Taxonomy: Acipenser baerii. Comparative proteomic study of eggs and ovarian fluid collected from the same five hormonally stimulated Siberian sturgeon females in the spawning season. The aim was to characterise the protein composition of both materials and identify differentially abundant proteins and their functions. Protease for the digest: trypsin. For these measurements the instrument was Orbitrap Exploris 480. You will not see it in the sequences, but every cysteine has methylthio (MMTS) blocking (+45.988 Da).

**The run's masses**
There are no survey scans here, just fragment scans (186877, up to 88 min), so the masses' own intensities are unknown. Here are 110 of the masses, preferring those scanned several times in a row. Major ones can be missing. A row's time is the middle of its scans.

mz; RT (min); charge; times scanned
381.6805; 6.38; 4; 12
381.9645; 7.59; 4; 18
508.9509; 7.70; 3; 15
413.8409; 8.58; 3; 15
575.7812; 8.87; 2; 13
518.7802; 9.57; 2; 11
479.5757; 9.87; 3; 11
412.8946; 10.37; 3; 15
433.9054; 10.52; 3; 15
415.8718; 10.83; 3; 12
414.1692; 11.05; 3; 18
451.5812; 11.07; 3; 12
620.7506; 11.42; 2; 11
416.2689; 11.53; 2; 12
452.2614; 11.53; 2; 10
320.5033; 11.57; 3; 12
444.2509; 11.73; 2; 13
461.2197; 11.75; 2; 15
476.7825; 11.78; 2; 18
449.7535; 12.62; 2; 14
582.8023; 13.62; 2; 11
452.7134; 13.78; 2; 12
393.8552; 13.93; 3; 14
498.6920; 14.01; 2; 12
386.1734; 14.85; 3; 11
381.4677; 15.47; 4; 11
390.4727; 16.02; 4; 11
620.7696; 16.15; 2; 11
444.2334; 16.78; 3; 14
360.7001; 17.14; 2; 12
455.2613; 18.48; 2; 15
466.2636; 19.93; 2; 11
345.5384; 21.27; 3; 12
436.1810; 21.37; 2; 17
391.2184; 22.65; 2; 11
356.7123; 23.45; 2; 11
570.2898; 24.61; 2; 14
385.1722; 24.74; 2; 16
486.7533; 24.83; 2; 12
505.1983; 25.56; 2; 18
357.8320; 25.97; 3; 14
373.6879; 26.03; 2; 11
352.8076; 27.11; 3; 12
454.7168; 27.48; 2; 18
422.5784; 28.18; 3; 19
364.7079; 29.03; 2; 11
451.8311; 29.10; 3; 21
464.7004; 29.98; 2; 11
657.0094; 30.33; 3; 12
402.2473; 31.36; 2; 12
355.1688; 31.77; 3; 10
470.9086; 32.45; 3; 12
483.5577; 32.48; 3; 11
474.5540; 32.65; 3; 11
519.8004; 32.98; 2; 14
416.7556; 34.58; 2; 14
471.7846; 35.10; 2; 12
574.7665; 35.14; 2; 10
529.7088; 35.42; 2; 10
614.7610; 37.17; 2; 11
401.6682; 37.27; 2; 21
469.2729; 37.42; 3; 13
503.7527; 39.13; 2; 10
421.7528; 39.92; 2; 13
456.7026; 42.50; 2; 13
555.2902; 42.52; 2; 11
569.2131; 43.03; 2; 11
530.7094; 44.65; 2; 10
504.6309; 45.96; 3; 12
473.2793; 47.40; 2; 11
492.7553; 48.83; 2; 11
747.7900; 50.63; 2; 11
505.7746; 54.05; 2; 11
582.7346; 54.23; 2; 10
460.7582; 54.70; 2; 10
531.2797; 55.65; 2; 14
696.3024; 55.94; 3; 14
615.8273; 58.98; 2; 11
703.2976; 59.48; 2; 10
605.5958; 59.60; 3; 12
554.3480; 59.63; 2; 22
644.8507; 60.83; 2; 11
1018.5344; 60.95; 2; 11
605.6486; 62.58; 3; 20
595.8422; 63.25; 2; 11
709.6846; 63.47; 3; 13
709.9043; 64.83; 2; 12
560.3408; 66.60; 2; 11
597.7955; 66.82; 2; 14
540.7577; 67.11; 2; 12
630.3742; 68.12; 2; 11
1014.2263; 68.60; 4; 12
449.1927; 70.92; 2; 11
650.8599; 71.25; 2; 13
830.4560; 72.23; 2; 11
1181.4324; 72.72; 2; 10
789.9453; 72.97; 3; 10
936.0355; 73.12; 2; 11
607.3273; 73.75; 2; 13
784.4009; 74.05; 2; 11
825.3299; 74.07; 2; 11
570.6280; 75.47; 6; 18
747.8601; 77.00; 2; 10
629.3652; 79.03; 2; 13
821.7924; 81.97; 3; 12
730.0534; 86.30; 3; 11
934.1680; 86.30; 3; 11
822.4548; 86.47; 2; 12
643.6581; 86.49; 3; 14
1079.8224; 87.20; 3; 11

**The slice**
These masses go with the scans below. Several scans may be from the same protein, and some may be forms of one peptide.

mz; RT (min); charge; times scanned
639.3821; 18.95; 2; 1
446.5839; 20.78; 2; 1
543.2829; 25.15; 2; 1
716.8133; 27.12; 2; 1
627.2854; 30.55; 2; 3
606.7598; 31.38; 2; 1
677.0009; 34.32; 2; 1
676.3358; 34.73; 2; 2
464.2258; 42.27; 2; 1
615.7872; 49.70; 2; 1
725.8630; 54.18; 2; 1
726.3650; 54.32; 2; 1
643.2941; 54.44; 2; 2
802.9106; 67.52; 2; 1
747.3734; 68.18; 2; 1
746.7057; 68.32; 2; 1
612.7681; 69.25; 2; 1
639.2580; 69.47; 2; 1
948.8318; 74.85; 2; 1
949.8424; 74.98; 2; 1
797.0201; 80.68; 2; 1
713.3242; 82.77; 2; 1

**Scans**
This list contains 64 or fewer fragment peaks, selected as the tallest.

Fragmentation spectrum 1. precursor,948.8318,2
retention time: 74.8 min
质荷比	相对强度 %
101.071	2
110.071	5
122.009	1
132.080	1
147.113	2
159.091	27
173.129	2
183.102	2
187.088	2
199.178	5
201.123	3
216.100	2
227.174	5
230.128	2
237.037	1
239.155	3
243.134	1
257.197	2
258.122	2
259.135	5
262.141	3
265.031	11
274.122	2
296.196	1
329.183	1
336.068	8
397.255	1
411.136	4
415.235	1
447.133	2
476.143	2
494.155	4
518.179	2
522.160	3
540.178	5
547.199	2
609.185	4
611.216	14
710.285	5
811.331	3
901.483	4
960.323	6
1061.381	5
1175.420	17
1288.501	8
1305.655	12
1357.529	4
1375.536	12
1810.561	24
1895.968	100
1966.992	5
Interpretation: CDAWSINTCTVAECDK, 0.90
Source protein: Serotransferrin-2 (tf2, A0AAD8DEM1, Acipenser oxyrinchus)
Ion assignments: [(147.113, "y1 +K"), (262.141, "y2 +D"), (411.136, "y3 +C"), (540.178, "y4 +E"), (611.216, "y5 +A"), (710.285, "y6 +V"), (811.331, "y7 +T"), (960.323, "y8 +C"), (1061.381, "y9 +T"), (1175.420, "y10 +N"), (1288.501, "y11 +I"), (1375.536, "y12 +S"), (265.031, "b2 +CD"), (336.068, "b3 +A"), (609.185, "b5 +WS"), (122.009, "a1"), (237.037, "a2"), (173.129, "internal SI-CO"), (201.123, "internal SI"), (216.100, "internal NT"), (230.128, "internal AW-CO"), (258.122, "internal AW"), (329.183, "internal INT"), (159.091, "imm(W)")]

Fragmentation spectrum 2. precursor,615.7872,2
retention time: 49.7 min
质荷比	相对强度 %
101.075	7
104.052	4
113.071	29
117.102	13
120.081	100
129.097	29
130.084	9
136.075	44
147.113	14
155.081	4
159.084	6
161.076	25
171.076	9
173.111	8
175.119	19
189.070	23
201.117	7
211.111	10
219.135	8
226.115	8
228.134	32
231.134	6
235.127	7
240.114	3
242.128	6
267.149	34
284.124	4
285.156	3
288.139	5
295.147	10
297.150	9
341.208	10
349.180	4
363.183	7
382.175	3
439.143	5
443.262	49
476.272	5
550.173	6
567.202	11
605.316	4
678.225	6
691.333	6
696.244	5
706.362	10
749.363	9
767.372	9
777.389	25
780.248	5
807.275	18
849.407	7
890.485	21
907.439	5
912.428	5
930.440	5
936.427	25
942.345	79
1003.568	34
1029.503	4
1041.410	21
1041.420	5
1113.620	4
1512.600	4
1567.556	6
Interpretation: FFSASCVPGAAK, 0.90
Source protein: Serotransferrin-2 (tf2, A0AAD8DEM1, Acipenser oxyrinchus)
Ion assignments: [(147.113, "y1 +K"), (443.262, "y5"), (691.333, "y7 +CV"), (849.407, "y9 +AS"), (936.427, "y10 +S"), (295.147, "b2 +FF"), (382.175, "b3 +S"), (130.084, "y1-NH3"), (267.149, "a2"), (120.081, "imm(F)")]
Looks chimeric with: VQLLATEISEK (2+), giving b2 228.134, y4 476.272, y5 605.316, y6 706.362, y8 890.485, y9 1003.568

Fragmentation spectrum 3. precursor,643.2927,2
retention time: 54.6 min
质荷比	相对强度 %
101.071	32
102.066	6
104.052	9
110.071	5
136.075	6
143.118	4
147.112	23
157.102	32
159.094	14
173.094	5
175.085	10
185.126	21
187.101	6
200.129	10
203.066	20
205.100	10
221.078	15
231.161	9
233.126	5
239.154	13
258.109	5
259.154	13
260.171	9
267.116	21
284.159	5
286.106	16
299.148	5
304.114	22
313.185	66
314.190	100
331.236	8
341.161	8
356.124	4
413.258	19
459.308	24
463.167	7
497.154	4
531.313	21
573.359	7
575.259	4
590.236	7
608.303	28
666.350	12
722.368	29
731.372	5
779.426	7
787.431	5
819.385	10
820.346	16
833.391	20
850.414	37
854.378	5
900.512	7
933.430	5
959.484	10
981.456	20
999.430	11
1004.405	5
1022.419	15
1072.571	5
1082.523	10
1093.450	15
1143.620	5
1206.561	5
Interpretation: SDTMQCIEAIK isolated at M+1, 0.90
Source protein: a variant or close relative of Serotransferrin-2 (tf2, A0AAD8DEM1, Acipenser oxyrinchus)
Ion assignments: [(147.112, "y1 +K"), (331.236, "y3 +AI"), (573.359, "y5 +IE"), (722.368, "y6 +C"), (850.414, "y7 +Q"), (981.456, "y8 +M"), (1082.523, "y9 +T"), (203.066, "b2 +SD"), (304.114, "b3 +T"), (833.391, "y7-NH3"), (286.106, "b3-H2O"), (463.167, "internal CIEA"), (101.071, "imm(Q)"), (104.052, "imm(M)")]

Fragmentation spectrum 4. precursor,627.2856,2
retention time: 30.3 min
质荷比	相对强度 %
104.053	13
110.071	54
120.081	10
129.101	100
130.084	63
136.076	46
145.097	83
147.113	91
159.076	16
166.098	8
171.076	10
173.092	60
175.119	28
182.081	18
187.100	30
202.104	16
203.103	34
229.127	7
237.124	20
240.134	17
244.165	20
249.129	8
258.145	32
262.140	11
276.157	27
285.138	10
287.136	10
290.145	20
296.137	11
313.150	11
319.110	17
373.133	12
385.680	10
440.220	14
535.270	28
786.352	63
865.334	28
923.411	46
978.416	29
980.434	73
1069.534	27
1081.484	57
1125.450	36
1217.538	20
Interpretation: TATGHFTCLEK, 0.98
Source protein: Serotransferrin-2 (tf2, A0AAD8DEM1, Acipenser oxyrinchus)
Ion assignments: [(147.113, "y1 +K"), (276.157, "y2 +E"), (786.352, "y6"), (923.411, "y7 +H"), (980.434, "y8 +G"), (1081.484, "y9 +T"), (173.092, "b2 +TA"), (865.334, "b8"), (978.416, "b9 +L"), (129.101, "y1-H2O"), (130.084, "y1-NH3"), (258.145, "y2-H2O"), (313.150, "b4-H2O"), (145.097, "a2"), (159.076, "internal TG"), (296.137, "internal TGH"), (110.071, "imm(H)"), (120.081, "imm(F)")]

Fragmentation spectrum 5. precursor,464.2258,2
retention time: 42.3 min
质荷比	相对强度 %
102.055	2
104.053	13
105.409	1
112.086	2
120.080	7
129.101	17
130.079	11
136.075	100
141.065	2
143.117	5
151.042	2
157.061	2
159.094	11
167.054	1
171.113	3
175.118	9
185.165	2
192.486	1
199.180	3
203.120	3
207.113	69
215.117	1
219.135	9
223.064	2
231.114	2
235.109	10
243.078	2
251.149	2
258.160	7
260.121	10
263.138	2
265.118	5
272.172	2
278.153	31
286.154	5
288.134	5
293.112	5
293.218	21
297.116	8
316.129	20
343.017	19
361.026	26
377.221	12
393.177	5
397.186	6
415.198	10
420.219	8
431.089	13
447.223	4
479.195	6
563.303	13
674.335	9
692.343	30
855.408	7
Interpretation: AYEWVMK isolated at M+1, 0.99
Source protein: Digestive cysteine proteinase 2 (EOD39_20494, A0A444UVA2, Acipenser ruthenus)
Ion assignments: [(278.153, "y2 +MK"), (377.221, "y3 +V"), (563.303, "y4 +W"), (692.343, "y5 +E"), (855.408, "y6 +Y"), (235.109, "b2 +AY"), (129.101, "y1-H2O"), (674.335, "y5-H2O"), (207.113, "a2"), (203.120, "internal VM-CO"), (231.114, "internal VM"), (258.160, "internal WV-CO"), (265.118, "internal YE-CO"), (286.154, "internal WV"), (288.134, "internal EW-CO"), (293.112, "internal YE"), (316.129, "internal EW"), (397.186, "internal EWV-H2O"), (415.198, "internal EWV"), (479.195, "internal YEW"), (102.055, "imm(E)"), (104.053, "imm(M)"), (136.075, "imm(Y)"), (159.094, "imm(W)")]

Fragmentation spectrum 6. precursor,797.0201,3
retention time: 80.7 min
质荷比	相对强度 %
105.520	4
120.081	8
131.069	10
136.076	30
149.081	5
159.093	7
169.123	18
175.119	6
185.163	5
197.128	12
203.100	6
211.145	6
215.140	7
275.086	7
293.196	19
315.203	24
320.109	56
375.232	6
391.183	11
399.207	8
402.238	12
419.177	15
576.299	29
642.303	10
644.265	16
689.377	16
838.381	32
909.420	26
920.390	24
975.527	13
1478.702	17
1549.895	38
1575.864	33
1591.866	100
Interpretation: CGLVPVMAENYDAAACLSSSPAK, 0.90
Source protein: Serotransferrin-2 (tf2, A0AAD8DEM1, Acipenser oxyrinchus)
Ion assignments: [(315.203, "y3 +PAK"), (402.238, "y4 +S"), (576.299, "y6 +SS"), (689.377, "y7 +L"), (838.381, "y8 +C"), (909.420, "y9 +A"), (320.109, "b3 +CGL"), (419.177, "b4 +V"), (391.183, "a4"), (399.207, "internal PVMA"), (136.076, "imm(Y)")]

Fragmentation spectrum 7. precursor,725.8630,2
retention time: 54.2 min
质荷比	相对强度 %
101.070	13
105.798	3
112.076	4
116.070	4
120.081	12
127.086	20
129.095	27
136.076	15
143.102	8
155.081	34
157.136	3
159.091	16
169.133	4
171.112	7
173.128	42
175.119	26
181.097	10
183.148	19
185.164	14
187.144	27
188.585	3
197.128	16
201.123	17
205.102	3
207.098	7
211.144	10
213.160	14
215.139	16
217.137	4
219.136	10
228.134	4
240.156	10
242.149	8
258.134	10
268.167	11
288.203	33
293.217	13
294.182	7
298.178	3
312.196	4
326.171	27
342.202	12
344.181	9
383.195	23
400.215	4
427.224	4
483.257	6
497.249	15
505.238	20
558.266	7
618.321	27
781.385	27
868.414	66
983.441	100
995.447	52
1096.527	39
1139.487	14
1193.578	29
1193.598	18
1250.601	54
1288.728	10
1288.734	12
Interpretation: SLGPLDSYINTDR, 0.99
Source protein: Uncharacterized protein (EOD39_20582, A0A444UV08, Acipenser ruthenus)
Ion assignments: [(175.119, "y1 +R"), (505.238, "y4 +NTD"), (618.321, "y5 +I"), (781.385, "y6 +Y"), (868.414, "y7 +S"), (983.441, "y8 +D"), (1096.527, "y9 +L"), (1193.578, "y10 +P"), (1250.601, "y11 +G"), (201.123, "b2 +SL"), (173.128, "a2"), (127.086, "internal GP-CO"), (155.081, "internal GP"), (171.112, "internal LG"), (183.148, "internal PL-CO"), (211.144, "internal PL"), (228.134, "internal IN"), (268.167, "internal LGP"), (326.171, "internal PLD"), (383.195, "internal GPLD"), (136.076, "imm(Y)")]

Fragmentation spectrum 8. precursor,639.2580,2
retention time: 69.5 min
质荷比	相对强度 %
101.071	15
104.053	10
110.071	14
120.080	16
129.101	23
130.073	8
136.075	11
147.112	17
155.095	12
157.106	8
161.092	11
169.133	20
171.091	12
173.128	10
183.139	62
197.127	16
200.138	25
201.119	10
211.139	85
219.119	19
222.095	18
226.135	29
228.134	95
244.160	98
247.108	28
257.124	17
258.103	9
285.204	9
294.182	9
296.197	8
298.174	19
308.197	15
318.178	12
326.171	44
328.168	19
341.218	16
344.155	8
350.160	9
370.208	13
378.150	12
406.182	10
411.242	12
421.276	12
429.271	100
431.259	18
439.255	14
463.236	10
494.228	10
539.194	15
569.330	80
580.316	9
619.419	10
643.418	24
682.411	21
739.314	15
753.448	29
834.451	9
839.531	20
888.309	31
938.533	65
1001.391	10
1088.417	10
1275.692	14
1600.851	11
Interpretation: TSSLCSLCAGDK isolated at M+1, 0.90
Source protein: Serotransferrin-2 (tf2, A0AAD8DEM1, Acipenser oxyrinchus)
Ion assignments: [(147.112, "y1 +K"), (539.194, "y5"), (739.314, "y7 +SL"), (888.309, "y8 +C"), (1001.391, "y9 +L"), (1088.417, "y10 +S"), (129.101, "y1-H2O"), (161.092, "a2")]

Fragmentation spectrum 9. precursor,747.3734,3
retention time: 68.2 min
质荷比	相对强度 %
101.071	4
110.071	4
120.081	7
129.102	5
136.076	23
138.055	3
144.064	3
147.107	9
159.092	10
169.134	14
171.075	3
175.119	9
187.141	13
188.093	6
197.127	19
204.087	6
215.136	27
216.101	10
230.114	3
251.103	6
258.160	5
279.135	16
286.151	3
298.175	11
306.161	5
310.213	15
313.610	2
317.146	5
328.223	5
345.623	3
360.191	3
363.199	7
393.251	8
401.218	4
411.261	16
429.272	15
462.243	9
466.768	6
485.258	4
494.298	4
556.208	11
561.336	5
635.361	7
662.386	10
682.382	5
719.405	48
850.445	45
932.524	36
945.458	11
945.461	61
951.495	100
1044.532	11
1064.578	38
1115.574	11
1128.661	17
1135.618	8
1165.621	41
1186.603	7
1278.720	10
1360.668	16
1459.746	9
Interpretation: NTYTLWVSSAAVPLHYEMR isolated at M+2, 0.98
Source protein: Digestive cysteine proteinase 2 (EOD39_20494, A0A444UVA2, Acipenser ruthenus)
Ion assignments: [(175.119, "y1 +R"), (306.161, "y2 +M"), (945.461, "y7"), (1044.532, "y8 +V"), (1115.574, "y9 +A"), (1186.603, "y10 +A"), (1360.668, "y12 +SS"), (1459.746, "y13 +V"), (216.101, "b2 +NT"), (230.114, "internal SAA"), (310.213, "internal VPL"), (317.146, "internal SSAA"), (401.218, "internal TLW"), (110.071, "imm(H)"), (136.076, "imm(Y)"), (159.092, "imm(W)")]

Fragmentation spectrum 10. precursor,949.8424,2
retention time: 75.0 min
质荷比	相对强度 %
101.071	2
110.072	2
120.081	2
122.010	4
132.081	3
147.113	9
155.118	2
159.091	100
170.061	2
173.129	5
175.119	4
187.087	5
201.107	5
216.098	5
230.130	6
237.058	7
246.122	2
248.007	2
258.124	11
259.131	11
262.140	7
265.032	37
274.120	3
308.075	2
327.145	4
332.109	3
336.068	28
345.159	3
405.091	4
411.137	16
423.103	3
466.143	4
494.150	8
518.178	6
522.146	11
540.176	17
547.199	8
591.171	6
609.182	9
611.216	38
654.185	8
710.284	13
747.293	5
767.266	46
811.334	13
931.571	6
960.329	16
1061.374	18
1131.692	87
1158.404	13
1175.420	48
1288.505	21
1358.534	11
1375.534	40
Interpretation: CDAWSINTCTVAECDK isolated at M+2, 0.99
Source protein: Serotransferrin-2 (tf2, A0AAD8DEM1, Acipenser oxyrinchus)
Ion assignments: [(147.113, "y1 +K"), (262.140, "y2 +D"), (411.137, "y3 +C"), (540.176, "y4 +E"), (611.216, "y5 +A"), (710.284, "y6 +V"), (811.334, "y7 +T"), (960.329, "y8 +C"), (1061.374, "y9 +T"), (1175.420, "y10 +N"), (1288.505, "y11 +I"), (1375.534, "y12 +S"), (265.032, "b2 +CD"), (336.068, "b3 +A"), (522.146, "b4 +W"), (609.182, "b5 +S"), (1158.404, "y10-NH3"), (591.171, "b5-H2O"), (122.010, "a1"), (308.075, "a3"), (494.150, "a4"), (216.098, "internal NT"), (230.130, "internal AW-CO"), (246.122, "internal WS-CO"), (258.124, "internal AW"), (274.120, "internal WS"), (466.143, "internal NTCT"), (159.091, "imm(W)")]

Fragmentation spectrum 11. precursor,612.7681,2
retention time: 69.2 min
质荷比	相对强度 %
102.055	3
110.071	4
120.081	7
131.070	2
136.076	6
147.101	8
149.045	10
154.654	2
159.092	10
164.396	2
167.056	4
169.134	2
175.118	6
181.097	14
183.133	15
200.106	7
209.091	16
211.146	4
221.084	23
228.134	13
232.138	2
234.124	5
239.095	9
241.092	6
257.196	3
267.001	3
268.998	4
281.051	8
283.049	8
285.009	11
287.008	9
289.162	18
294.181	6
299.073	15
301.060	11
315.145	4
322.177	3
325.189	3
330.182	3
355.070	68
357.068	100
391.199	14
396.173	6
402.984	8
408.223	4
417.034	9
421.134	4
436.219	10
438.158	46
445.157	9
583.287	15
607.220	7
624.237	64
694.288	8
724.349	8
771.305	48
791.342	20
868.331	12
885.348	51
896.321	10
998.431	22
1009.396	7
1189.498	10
Interpretation: EPLNFWCGGR, 0.99
Source protein: Aldehyde dehydrogenase family 9 member A1-A (EOD39_5500, A0A444UDU4, Acipenser ruthenus)
Ion assignments: [(175.118, "y1 +R"), (232.138, "y2 +G"), (289.162, "y3 +G"), (438.158, "y4 +C"), (624.237, "y5 +W"), (771.305, "y6 +F"), (885.348, "y7 +N"), (998.431, "y8 +L"), (421.134, "y4-NH3"), (209.091, "b2-H2O"), (322.177, "b3-H2O"), (436.219, "b4-H2O"), (583.287, "b5-H2O"), (102.055, "a1"), (211.146, "internal PL"), (228.134, "internal LN"), (325.189, "internal PLN"), (120.081, "imm(F)"), (159.092, "imm(W)")]

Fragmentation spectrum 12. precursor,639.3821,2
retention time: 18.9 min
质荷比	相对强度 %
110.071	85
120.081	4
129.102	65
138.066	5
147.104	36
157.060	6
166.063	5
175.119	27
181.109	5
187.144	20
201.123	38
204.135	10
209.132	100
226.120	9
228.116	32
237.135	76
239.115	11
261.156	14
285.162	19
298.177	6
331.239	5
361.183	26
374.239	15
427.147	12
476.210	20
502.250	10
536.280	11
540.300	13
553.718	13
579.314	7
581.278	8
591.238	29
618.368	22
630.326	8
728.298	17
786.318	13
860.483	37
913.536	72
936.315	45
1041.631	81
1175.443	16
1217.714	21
Interpretation: HVKPVTLELGGK, 0.90
Source protein: Aldehyde dehydrogenase family 9 member A1-A (EOD39_5500, A0A444UDU4, Acipenser ruthenus)
Ion assignments: [(204.135, "y2 +GK"), (261.156, "y3 +G"), (374.239, "y4 +L"), (913.536, "y9"), (1041.631, "y10 +K"), (237.135, "b2 +HV"), (129.102, "y1-H2O"), (298.177, "internal PVT"), (540.300, "internal PVTLE"), (110.071, "imm(H)")]

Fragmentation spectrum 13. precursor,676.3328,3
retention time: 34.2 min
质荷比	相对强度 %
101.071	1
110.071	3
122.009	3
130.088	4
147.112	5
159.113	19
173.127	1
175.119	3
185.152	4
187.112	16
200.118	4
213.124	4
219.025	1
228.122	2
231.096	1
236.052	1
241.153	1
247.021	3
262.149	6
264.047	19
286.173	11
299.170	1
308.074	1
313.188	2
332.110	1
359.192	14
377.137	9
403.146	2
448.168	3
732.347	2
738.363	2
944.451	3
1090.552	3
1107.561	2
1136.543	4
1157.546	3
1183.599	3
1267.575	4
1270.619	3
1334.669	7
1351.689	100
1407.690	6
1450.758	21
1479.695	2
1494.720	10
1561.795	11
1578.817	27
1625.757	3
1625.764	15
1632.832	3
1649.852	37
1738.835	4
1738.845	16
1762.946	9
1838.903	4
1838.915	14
Interpretation: CNLAQVPAHAVMTRPESR isolated at M+1, 0.90
Source protein: Serotransferrin-2 (tf2, A0AAD8DEM1, Acipenser oxyrinchus)
Ion assignments: [(175.119, "y1 +R"), (262.149, "y2 +S"), (1183.599, "y10"), (1351.689, "y12 +PA"), (1450.758, "y13 +V"), (1578.817, "y14 +Q"), (1649.852, "y15 +A"), (1762.946, "y16 +L"), (264.047, "b2 +CN"), (448.168, "b4 +LA"), (1334.669, "y12-NH3"), (1561.795, "y14-NH3"), (1632.832, "y15-NH3"), (247.021, "b2-NH3"), (122.009, "a1"), (236.052, "a2"), (299.170, "internal NLA"), (313.188, "internal LAQ"), (101.071, "imm(Q)"), (110.071, "imm(H)")]

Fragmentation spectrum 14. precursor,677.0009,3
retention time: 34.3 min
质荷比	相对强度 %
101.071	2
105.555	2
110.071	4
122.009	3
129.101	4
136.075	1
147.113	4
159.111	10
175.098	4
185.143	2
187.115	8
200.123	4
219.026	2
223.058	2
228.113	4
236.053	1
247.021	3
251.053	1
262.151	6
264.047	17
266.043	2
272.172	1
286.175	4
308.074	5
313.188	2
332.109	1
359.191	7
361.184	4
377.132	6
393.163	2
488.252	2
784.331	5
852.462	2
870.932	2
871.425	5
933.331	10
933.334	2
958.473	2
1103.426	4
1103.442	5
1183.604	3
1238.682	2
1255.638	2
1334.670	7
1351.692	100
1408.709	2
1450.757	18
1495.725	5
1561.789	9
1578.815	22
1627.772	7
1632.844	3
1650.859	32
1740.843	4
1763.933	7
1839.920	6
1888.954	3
Interpretation: CNLAQVPAHAVMTRPESR isolated at M+3, 0.90
Source protein: Serotransferrin-2 (tf2, A0AAD8DEM1, Acipenser oxyrinchus)
Ion assignments: [(262.151, "y2 +SR"), (488.252, "y4 +PE"), (1183.604, "y10"), (1351.692, "y12 +PA"), (1450.757, "y13 +V"), (1578.815, "y14 +Q"), (264.047, "b2 +CN"), (377.132, "b3 +L"), (958.473, "y8-NH3"), (1334.670, "y12-NH3"), (1561.789, "y14-NH3"), (247.021, "b2-NH3"), (122.009, "a1"), (236.053, "a2"), (313.188, "internal LAQ"), (101.071, "imm(Q)"), (110.071, "imm(H)")]

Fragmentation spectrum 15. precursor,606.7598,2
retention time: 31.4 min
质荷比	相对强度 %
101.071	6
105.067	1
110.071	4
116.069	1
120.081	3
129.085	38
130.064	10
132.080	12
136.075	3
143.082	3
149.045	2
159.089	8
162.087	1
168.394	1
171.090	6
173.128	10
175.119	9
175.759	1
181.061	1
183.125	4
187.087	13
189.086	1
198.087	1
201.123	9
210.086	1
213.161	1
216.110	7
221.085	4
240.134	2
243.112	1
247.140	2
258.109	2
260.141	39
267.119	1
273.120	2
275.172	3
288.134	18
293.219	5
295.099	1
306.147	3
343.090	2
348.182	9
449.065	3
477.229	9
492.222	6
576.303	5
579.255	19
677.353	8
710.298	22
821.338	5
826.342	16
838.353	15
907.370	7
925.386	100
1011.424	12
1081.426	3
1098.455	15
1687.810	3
Interpretation: TWSQMSGMER, 0.99
Source protein: Aldehyde dehydrogenase family 9 member A1-A (EOD39_5500, A0A444UDU4, Acipenser ruthenus)
Ion assignments: [(175.119, "y1 +R"), (492.222, "y4 +GME"), (579.255, "y5 +S"), (710.298, "y6 +M"), (838.353, "y7 +Q"), (925.386, "y8 +S"), (288.134, "b2 +TW"), (907.370, "y8-H2O"), (260.141, "a2"), (101.071, "imm(Q)"), (159.089, "imm(W)")]

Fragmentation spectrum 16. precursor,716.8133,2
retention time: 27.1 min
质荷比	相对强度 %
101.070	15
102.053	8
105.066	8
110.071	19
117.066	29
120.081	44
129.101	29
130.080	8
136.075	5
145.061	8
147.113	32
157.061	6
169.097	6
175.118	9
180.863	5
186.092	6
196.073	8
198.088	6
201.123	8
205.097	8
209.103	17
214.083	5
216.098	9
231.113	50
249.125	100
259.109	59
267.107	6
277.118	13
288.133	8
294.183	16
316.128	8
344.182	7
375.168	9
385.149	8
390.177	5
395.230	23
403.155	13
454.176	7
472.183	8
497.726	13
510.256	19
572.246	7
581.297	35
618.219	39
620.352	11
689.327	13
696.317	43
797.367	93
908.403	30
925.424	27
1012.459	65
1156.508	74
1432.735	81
Interpretation: EFGSSQTDADTFK, 0.99
Source protein: Serotransferrin-2 (tf2, A0AAD8DEM1, Acipenser oxyrinchus)
Ion assignments: [(147.113, "y1 +K"), (294.183, "y2 +F"), (395.230, "y3 +T"), (510.256, "y4 +D"), (581.297, "y5 +A"), (696.317, "y6 +D"), (797.367, "y7 +T"), (925.424, "y8 +Q"), (1012.459, "y9 +S"), (1156.508, "y11 +GS"), (277.118, "b2 +EF"), (129.101, "y1-H2O"), (390.177, "y7-H2O²⁺"), (908.403, "y8-NH3"), (497.726, "y9-H2O²⁺"), (259.109, "b2-H2O"), (316.128, "b3-H2O"), (403.155, "b4-H2O"), (102.053, "a1"), (249.125, "a2"), (117.066, "internal GS-CO"), (145.061, "internal GS"), (198.088, "internal SQ-H2O"), (205.097, "internal FG"), (216.098, "internal SQ"), (101.070, "imm(Q)"), (120.081, "imm(F)")]

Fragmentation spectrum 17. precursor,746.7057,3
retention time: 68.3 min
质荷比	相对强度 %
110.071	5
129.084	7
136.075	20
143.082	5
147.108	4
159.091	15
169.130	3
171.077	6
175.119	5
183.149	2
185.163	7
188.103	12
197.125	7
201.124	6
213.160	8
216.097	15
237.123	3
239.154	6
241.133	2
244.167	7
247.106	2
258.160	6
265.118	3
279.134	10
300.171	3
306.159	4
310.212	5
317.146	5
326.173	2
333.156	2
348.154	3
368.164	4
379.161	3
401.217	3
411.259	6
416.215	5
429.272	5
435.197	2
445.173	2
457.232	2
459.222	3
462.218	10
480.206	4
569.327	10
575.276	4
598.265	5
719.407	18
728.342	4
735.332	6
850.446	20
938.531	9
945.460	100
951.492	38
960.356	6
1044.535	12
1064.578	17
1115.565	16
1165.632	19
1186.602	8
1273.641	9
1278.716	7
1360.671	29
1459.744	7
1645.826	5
Interpretation: NTYTLWVSSAAVPLHYEMR, 0.99
Source protein: Digestive cysteine proteinase 2 (EOD39_20494, A0A444UVA2, Acipenser ruthenus)
Ion assignments: [(175.119, "y1 +R"), (306.159, "y2 +M"), (435.197, "y3 +E"), (598.265, "y4 +Y"), (735.332, "y5 +H"), (368.164, "y5²⁺"), (945.460, "y7 +PL"), (1044.535, "y8 +V"), (1115.565, "y9 +A"), (1186.602, "y10 +A"), (1273.641, "y11 +S"), (1360.671, "y12 +S"), (1459.744, "y13 +V"), (1645.826, "y14 +W"), (216.097, "b2 +NT"), (379.161, "b3 +Y"), (480.206, "b4 +T"), (575.276, "b5-H2O"), (188.103, "a2"), (143.082, "internal AA"), (237.123, "internal TY-CO"), (247.106, "internal TY-H2O"), (265.118, "internal TY"), (300.171, "internal LW"), (310.212, "internal VPL"), (317.146, "internal SSAA"), (401.217, "internal TLW"), (110.071, "imm(H)"), (136.075, "imm(Y)"), (159.091, "imm(W)")]
Looks chimeric with: LTLTLTMGTVVSTR (2+), giving b4 429.272, y7 719.407, y8 850.446, y9 951.492, y10 1064.578, y12 1278.716

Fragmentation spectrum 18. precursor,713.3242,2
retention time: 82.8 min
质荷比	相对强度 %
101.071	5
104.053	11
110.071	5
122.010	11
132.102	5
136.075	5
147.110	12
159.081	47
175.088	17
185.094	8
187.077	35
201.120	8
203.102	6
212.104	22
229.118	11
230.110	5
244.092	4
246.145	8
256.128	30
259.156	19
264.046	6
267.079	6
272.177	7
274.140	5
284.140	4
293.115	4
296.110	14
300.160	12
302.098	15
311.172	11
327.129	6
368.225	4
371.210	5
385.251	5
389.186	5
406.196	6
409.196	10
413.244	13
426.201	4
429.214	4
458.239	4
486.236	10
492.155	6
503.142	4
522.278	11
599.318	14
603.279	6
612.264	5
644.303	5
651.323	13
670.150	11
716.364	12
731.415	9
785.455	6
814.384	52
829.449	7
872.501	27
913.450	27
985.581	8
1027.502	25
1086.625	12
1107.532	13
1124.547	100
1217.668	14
Interpretation: DADPNVYELLCK, 0.99
Source protein: Serotransferrin-2 (tf2, A0AAD8DEM1, Acipenser oxyrinchus)
Ion assignments: [(296.110, "y2 +CK"), (409.196, "y3 +L"), (522.278, "y4 +L"), (651.323, "y5 +E"), (814.384, "y6 +Y"), (913.450, "y7 +V"), (1027.502, "y8 +N"), (1124.547, "y9 +P"), (302.098, "b3 +DAD"), (612.264, "b6 +PNV"), (1107.532, "y9-NH3"), (311.172, "internal PNV"), (327.129, "internal DPN"), (406.196, "internal YEL"), (426.201, "internal DPNV"), (603.279, "internal PNVYE"), (716.364, "internal PNVYEL"), (136.075, "imm(Y)")]

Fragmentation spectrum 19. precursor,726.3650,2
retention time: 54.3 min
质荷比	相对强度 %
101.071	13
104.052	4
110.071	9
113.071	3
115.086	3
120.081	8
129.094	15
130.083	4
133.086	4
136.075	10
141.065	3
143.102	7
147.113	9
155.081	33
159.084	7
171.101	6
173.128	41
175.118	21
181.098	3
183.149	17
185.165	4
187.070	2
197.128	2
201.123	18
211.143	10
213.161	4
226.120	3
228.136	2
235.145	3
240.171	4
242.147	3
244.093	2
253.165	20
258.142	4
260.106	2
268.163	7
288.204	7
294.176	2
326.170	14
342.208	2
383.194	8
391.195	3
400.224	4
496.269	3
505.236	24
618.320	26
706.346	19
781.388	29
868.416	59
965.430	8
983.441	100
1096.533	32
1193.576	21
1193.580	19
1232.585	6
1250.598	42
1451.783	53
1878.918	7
Interpretation: SLGPLDSYINTDR isolated at M+1, 0.99
Source protein: Uncharacterized protein (EOD39_20582, A0A444UV08, Acipenser ruthenus)
Ion assignments: [(175.118, "y1 +R"), (391.195, "y3 +TD"), (505.236, "y4 +N"), (618.320, "y5 +I"), (781.388, "y6 +Y"), (868.416, "y7 +S"), (983.441, "y8 +D"), (1096.533, "y9 +L"), (1193.580, "y10 +P"), (1250.598, "y11 +G"), (201.123, "b2 +SL"), (258.142, "b3 +G"), (965.430, "y8-H2O"), (1232.585, "y11-H2O"), (173.128, "a2"), (155.081, "internal GP"), (183.149, "internal PL-CO"), (211.143, "internal PL"), (228.136, "internal IN"), (268.163, "internal LGP"), (326.170, "internal PLD"), (383.194, "internal GPLD"), (136.075, "imm(Y)")]

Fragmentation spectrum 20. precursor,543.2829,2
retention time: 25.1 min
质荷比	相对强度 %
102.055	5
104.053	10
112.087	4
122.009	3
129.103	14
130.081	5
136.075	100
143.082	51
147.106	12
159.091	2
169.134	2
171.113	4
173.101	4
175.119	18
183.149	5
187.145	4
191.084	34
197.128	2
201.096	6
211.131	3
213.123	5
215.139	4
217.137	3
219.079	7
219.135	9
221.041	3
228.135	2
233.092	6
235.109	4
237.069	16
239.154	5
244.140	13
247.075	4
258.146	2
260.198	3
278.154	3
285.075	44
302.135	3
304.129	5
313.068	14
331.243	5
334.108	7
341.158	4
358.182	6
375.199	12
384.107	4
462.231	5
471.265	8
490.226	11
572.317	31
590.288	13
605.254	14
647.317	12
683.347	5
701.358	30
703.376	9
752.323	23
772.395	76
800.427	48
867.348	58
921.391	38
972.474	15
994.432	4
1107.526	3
Interpretation: IGDPLQEGTR, 0.90
Source protein: Aldehyde dehydrogenase family 9 member A1-A (EOD39_5500, A0A444UDU4, Acipenser ruthenus)
Ion assignments: [(175.119, "y1 +R"), (462.231, "y4 +EGT"), (590.288, "y5 +Q"), (703.376, "y6 +L"), (800.427, "y7 +P"), (972.474, "y9 +GD"), (171.113, "b2 +IG"), (258.146, "a3"), (102.055, "imm(E)"), (112.087, "imm(R-NH3)")]
Looks chimeric with: SMDFDDAER (2+), giving b2 219.079, b3 334.108, y3 375.199, y4 490.226, y5 605.254, y6 752.323, y7 867.348

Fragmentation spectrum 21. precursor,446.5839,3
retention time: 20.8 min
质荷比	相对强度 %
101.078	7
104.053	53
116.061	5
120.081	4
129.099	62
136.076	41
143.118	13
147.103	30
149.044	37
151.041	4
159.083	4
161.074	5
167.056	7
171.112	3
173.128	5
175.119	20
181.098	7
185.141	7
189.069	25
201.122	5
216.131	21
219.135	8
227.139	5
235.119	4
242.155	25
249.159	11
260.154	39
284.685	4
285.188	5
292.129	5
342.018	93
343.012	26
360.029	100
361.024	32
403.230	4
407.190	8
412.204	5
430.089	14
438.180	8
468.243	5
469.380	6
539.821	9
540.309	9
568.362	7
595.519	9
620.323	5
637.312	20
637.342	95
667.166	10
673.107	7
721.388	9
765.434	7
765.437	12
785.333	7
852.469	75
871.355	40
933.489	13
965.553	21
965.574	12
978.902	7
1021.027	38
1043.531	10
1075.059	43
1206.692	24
Interpretation: MGALISKPHLDR, 0.99
Source protein: Aldehyde dehydrogenase family 9 member A1-A (EOD39_5500, A0A444UDU4, Acipenser ruthenus)
Ion assignments: [(175.119, "y1 +R"), (403.230, "y3 +LD"), (637.342, "y5 +PH"), (765.437, "y6 +K"), (852.469, "y7 +S"), (965.553, "y8 +I"), (539.821, "y9²⁺ +L"), (1206.692, "y11 +GA"), (189.069, "b2 +MG"), (161.074, "a2"), (104.053, "imm(M)")]

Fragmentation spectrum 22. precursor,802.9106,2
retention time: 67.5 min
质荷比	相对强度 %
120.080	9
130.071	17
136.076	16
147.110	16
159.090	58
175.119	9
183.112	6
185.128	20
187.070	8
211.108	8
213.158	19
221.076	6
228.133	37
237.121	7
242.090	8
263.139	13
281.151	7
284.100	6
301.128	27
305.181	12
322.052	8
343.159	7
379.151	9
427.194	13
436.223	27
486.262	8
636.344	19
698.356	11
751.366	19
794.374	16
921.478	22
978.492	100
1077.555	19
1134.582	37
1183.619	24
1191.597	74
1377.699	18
Interpretation: INWGGVGGIDSIMASK, 0.99
Source protein: Uncharacterized protein (EOD39_20582, A0A444UV08, Acipenser ruthenus)
Ion assignments: [(147.110, "y1 +K"), (305.181, "y3 +AS"), (436.223, "y4 +M"), (636.344, "y6 +SI"), (751.366, "y7 +D"), (921.478, "y9 +GI"), (978.492, "y10 +G"), (1077.555, "y11 +V"), (1134.582, "y12 +G"), (1191.597, "y13 +G"), (1377.699, "y14 +W"), (228.133, "b2 +IN"), (211.108, "b2-NH3"), (301.128, "internal NW"), (343.159, "internal GGID"), (159.090, "imm(W)")]

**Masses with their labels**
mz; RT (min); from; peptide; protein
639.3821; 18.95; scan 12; HVKPVTLELGGK; Aldehyde dehydrogenase family 9 member A1-A (A0A444UDU4)
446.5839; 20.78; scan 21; MGALISKPHLDR; Aldehyde dehydrogenase family 9 member A1-A (A0A444UDU4)
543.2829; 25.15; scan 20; IGDPLQEGTR; Aldehyde dehydrogenase family 9 member A1-A (A0A444UDU4)
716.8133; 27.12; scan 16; EFGSSQTDADTFK; tf2
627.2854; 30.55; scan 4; TATGHFTCLEK; tf2
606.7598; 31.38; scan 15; TWSQMSGMER; Aldehyde dehydrogenase family 9 member A1-A (A0A444UDU4)
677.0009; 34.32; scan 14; CNLAQVPAHAVMTRPESR isolated at M+3; tf2
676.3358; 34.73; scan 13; CNLAQVPAHAVMTRPESR isolated at M+1; tf2
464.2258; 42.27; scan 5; AYEWVMK isolated at M+1; Digestive cysteine proteinase 2 (A0A444UVA2)
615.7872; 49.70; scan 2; FFSASCVPGAAK; tf2
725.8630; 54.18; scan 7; SLGPLDSYINTDR; Uncharacterized protein (A0A444UV08)
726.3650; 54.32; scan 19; SLGPLDSYINTDR isolated at M+1; Uncharacterized protein (A0A444UV08)
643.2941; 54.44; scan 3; SDTMQCIEAIK isolated at M+1; a variant or close relative of tf2
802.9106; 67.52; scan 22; INWGGVGGIDSIMASK; Uncharacterized protein (A0A444UV08)
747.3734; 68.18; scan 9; NTYTLWVSSAAVPLHYEMR isolated at M+2; Digestive cysteine proteinase 2 (A0A444UVA2)
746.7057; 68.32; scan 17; NTYTLWVSSAAVPLHYEMR; Digestive cysteine proteinase 2 (A0A444UVA2)
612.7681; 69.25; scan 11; EPLNFWCGGR; Aldehyde dehydrogenase family 9 member A1-A (A0A444UDU4)
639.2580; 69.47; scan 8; TSSLCSLCAGDK isolated at M+1; tf2
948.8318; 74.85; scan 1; CDAWSINTCTVAECDK; tf2
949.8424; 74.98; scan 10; CDAWSINTCTVAECDK isolated at M+2; tf2
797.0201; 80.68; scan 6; CGLVPVMAENYDAAACLSSSPAK; tf2
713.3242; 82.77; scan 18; DADPNVYELLCK; tf2

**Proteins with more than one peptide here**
- Scans 1, 2, 3, 4, 6, 8, 10, 13, 14, 16 and 18: 9 peptides of Serotransferrin-2 (tf2, A0AAD8DEM1, Acipenser oxyrinchus) or of its close relatives.
- Scans 5, 9 and 17: 2 peptides of Digestive cysteine proteinase 2 (EOD39_20494, A0A444UVA2, Acipenser ruthenus). These scans cover residues 133-151 and 376-382 of its 517 residues.
- Scans 7, 19 and 22: 2 peptides of Uncharacterized protein (EOD39_20582, A0A444UV08, Acipenser ruthenus). These scans cover residues 11-23 and 83-98 of its 125 residues.
- Scans 11, 12, 15, 20 and 21: 5 peptides of Aldehyde dehydrogenase family 9 member A1-A (EOD39_5500, A0A444UDU4, Acipenser ruthenus). These scans cover residues 38-47, 94-103, 277-288 and 347-368 of its 501 residues.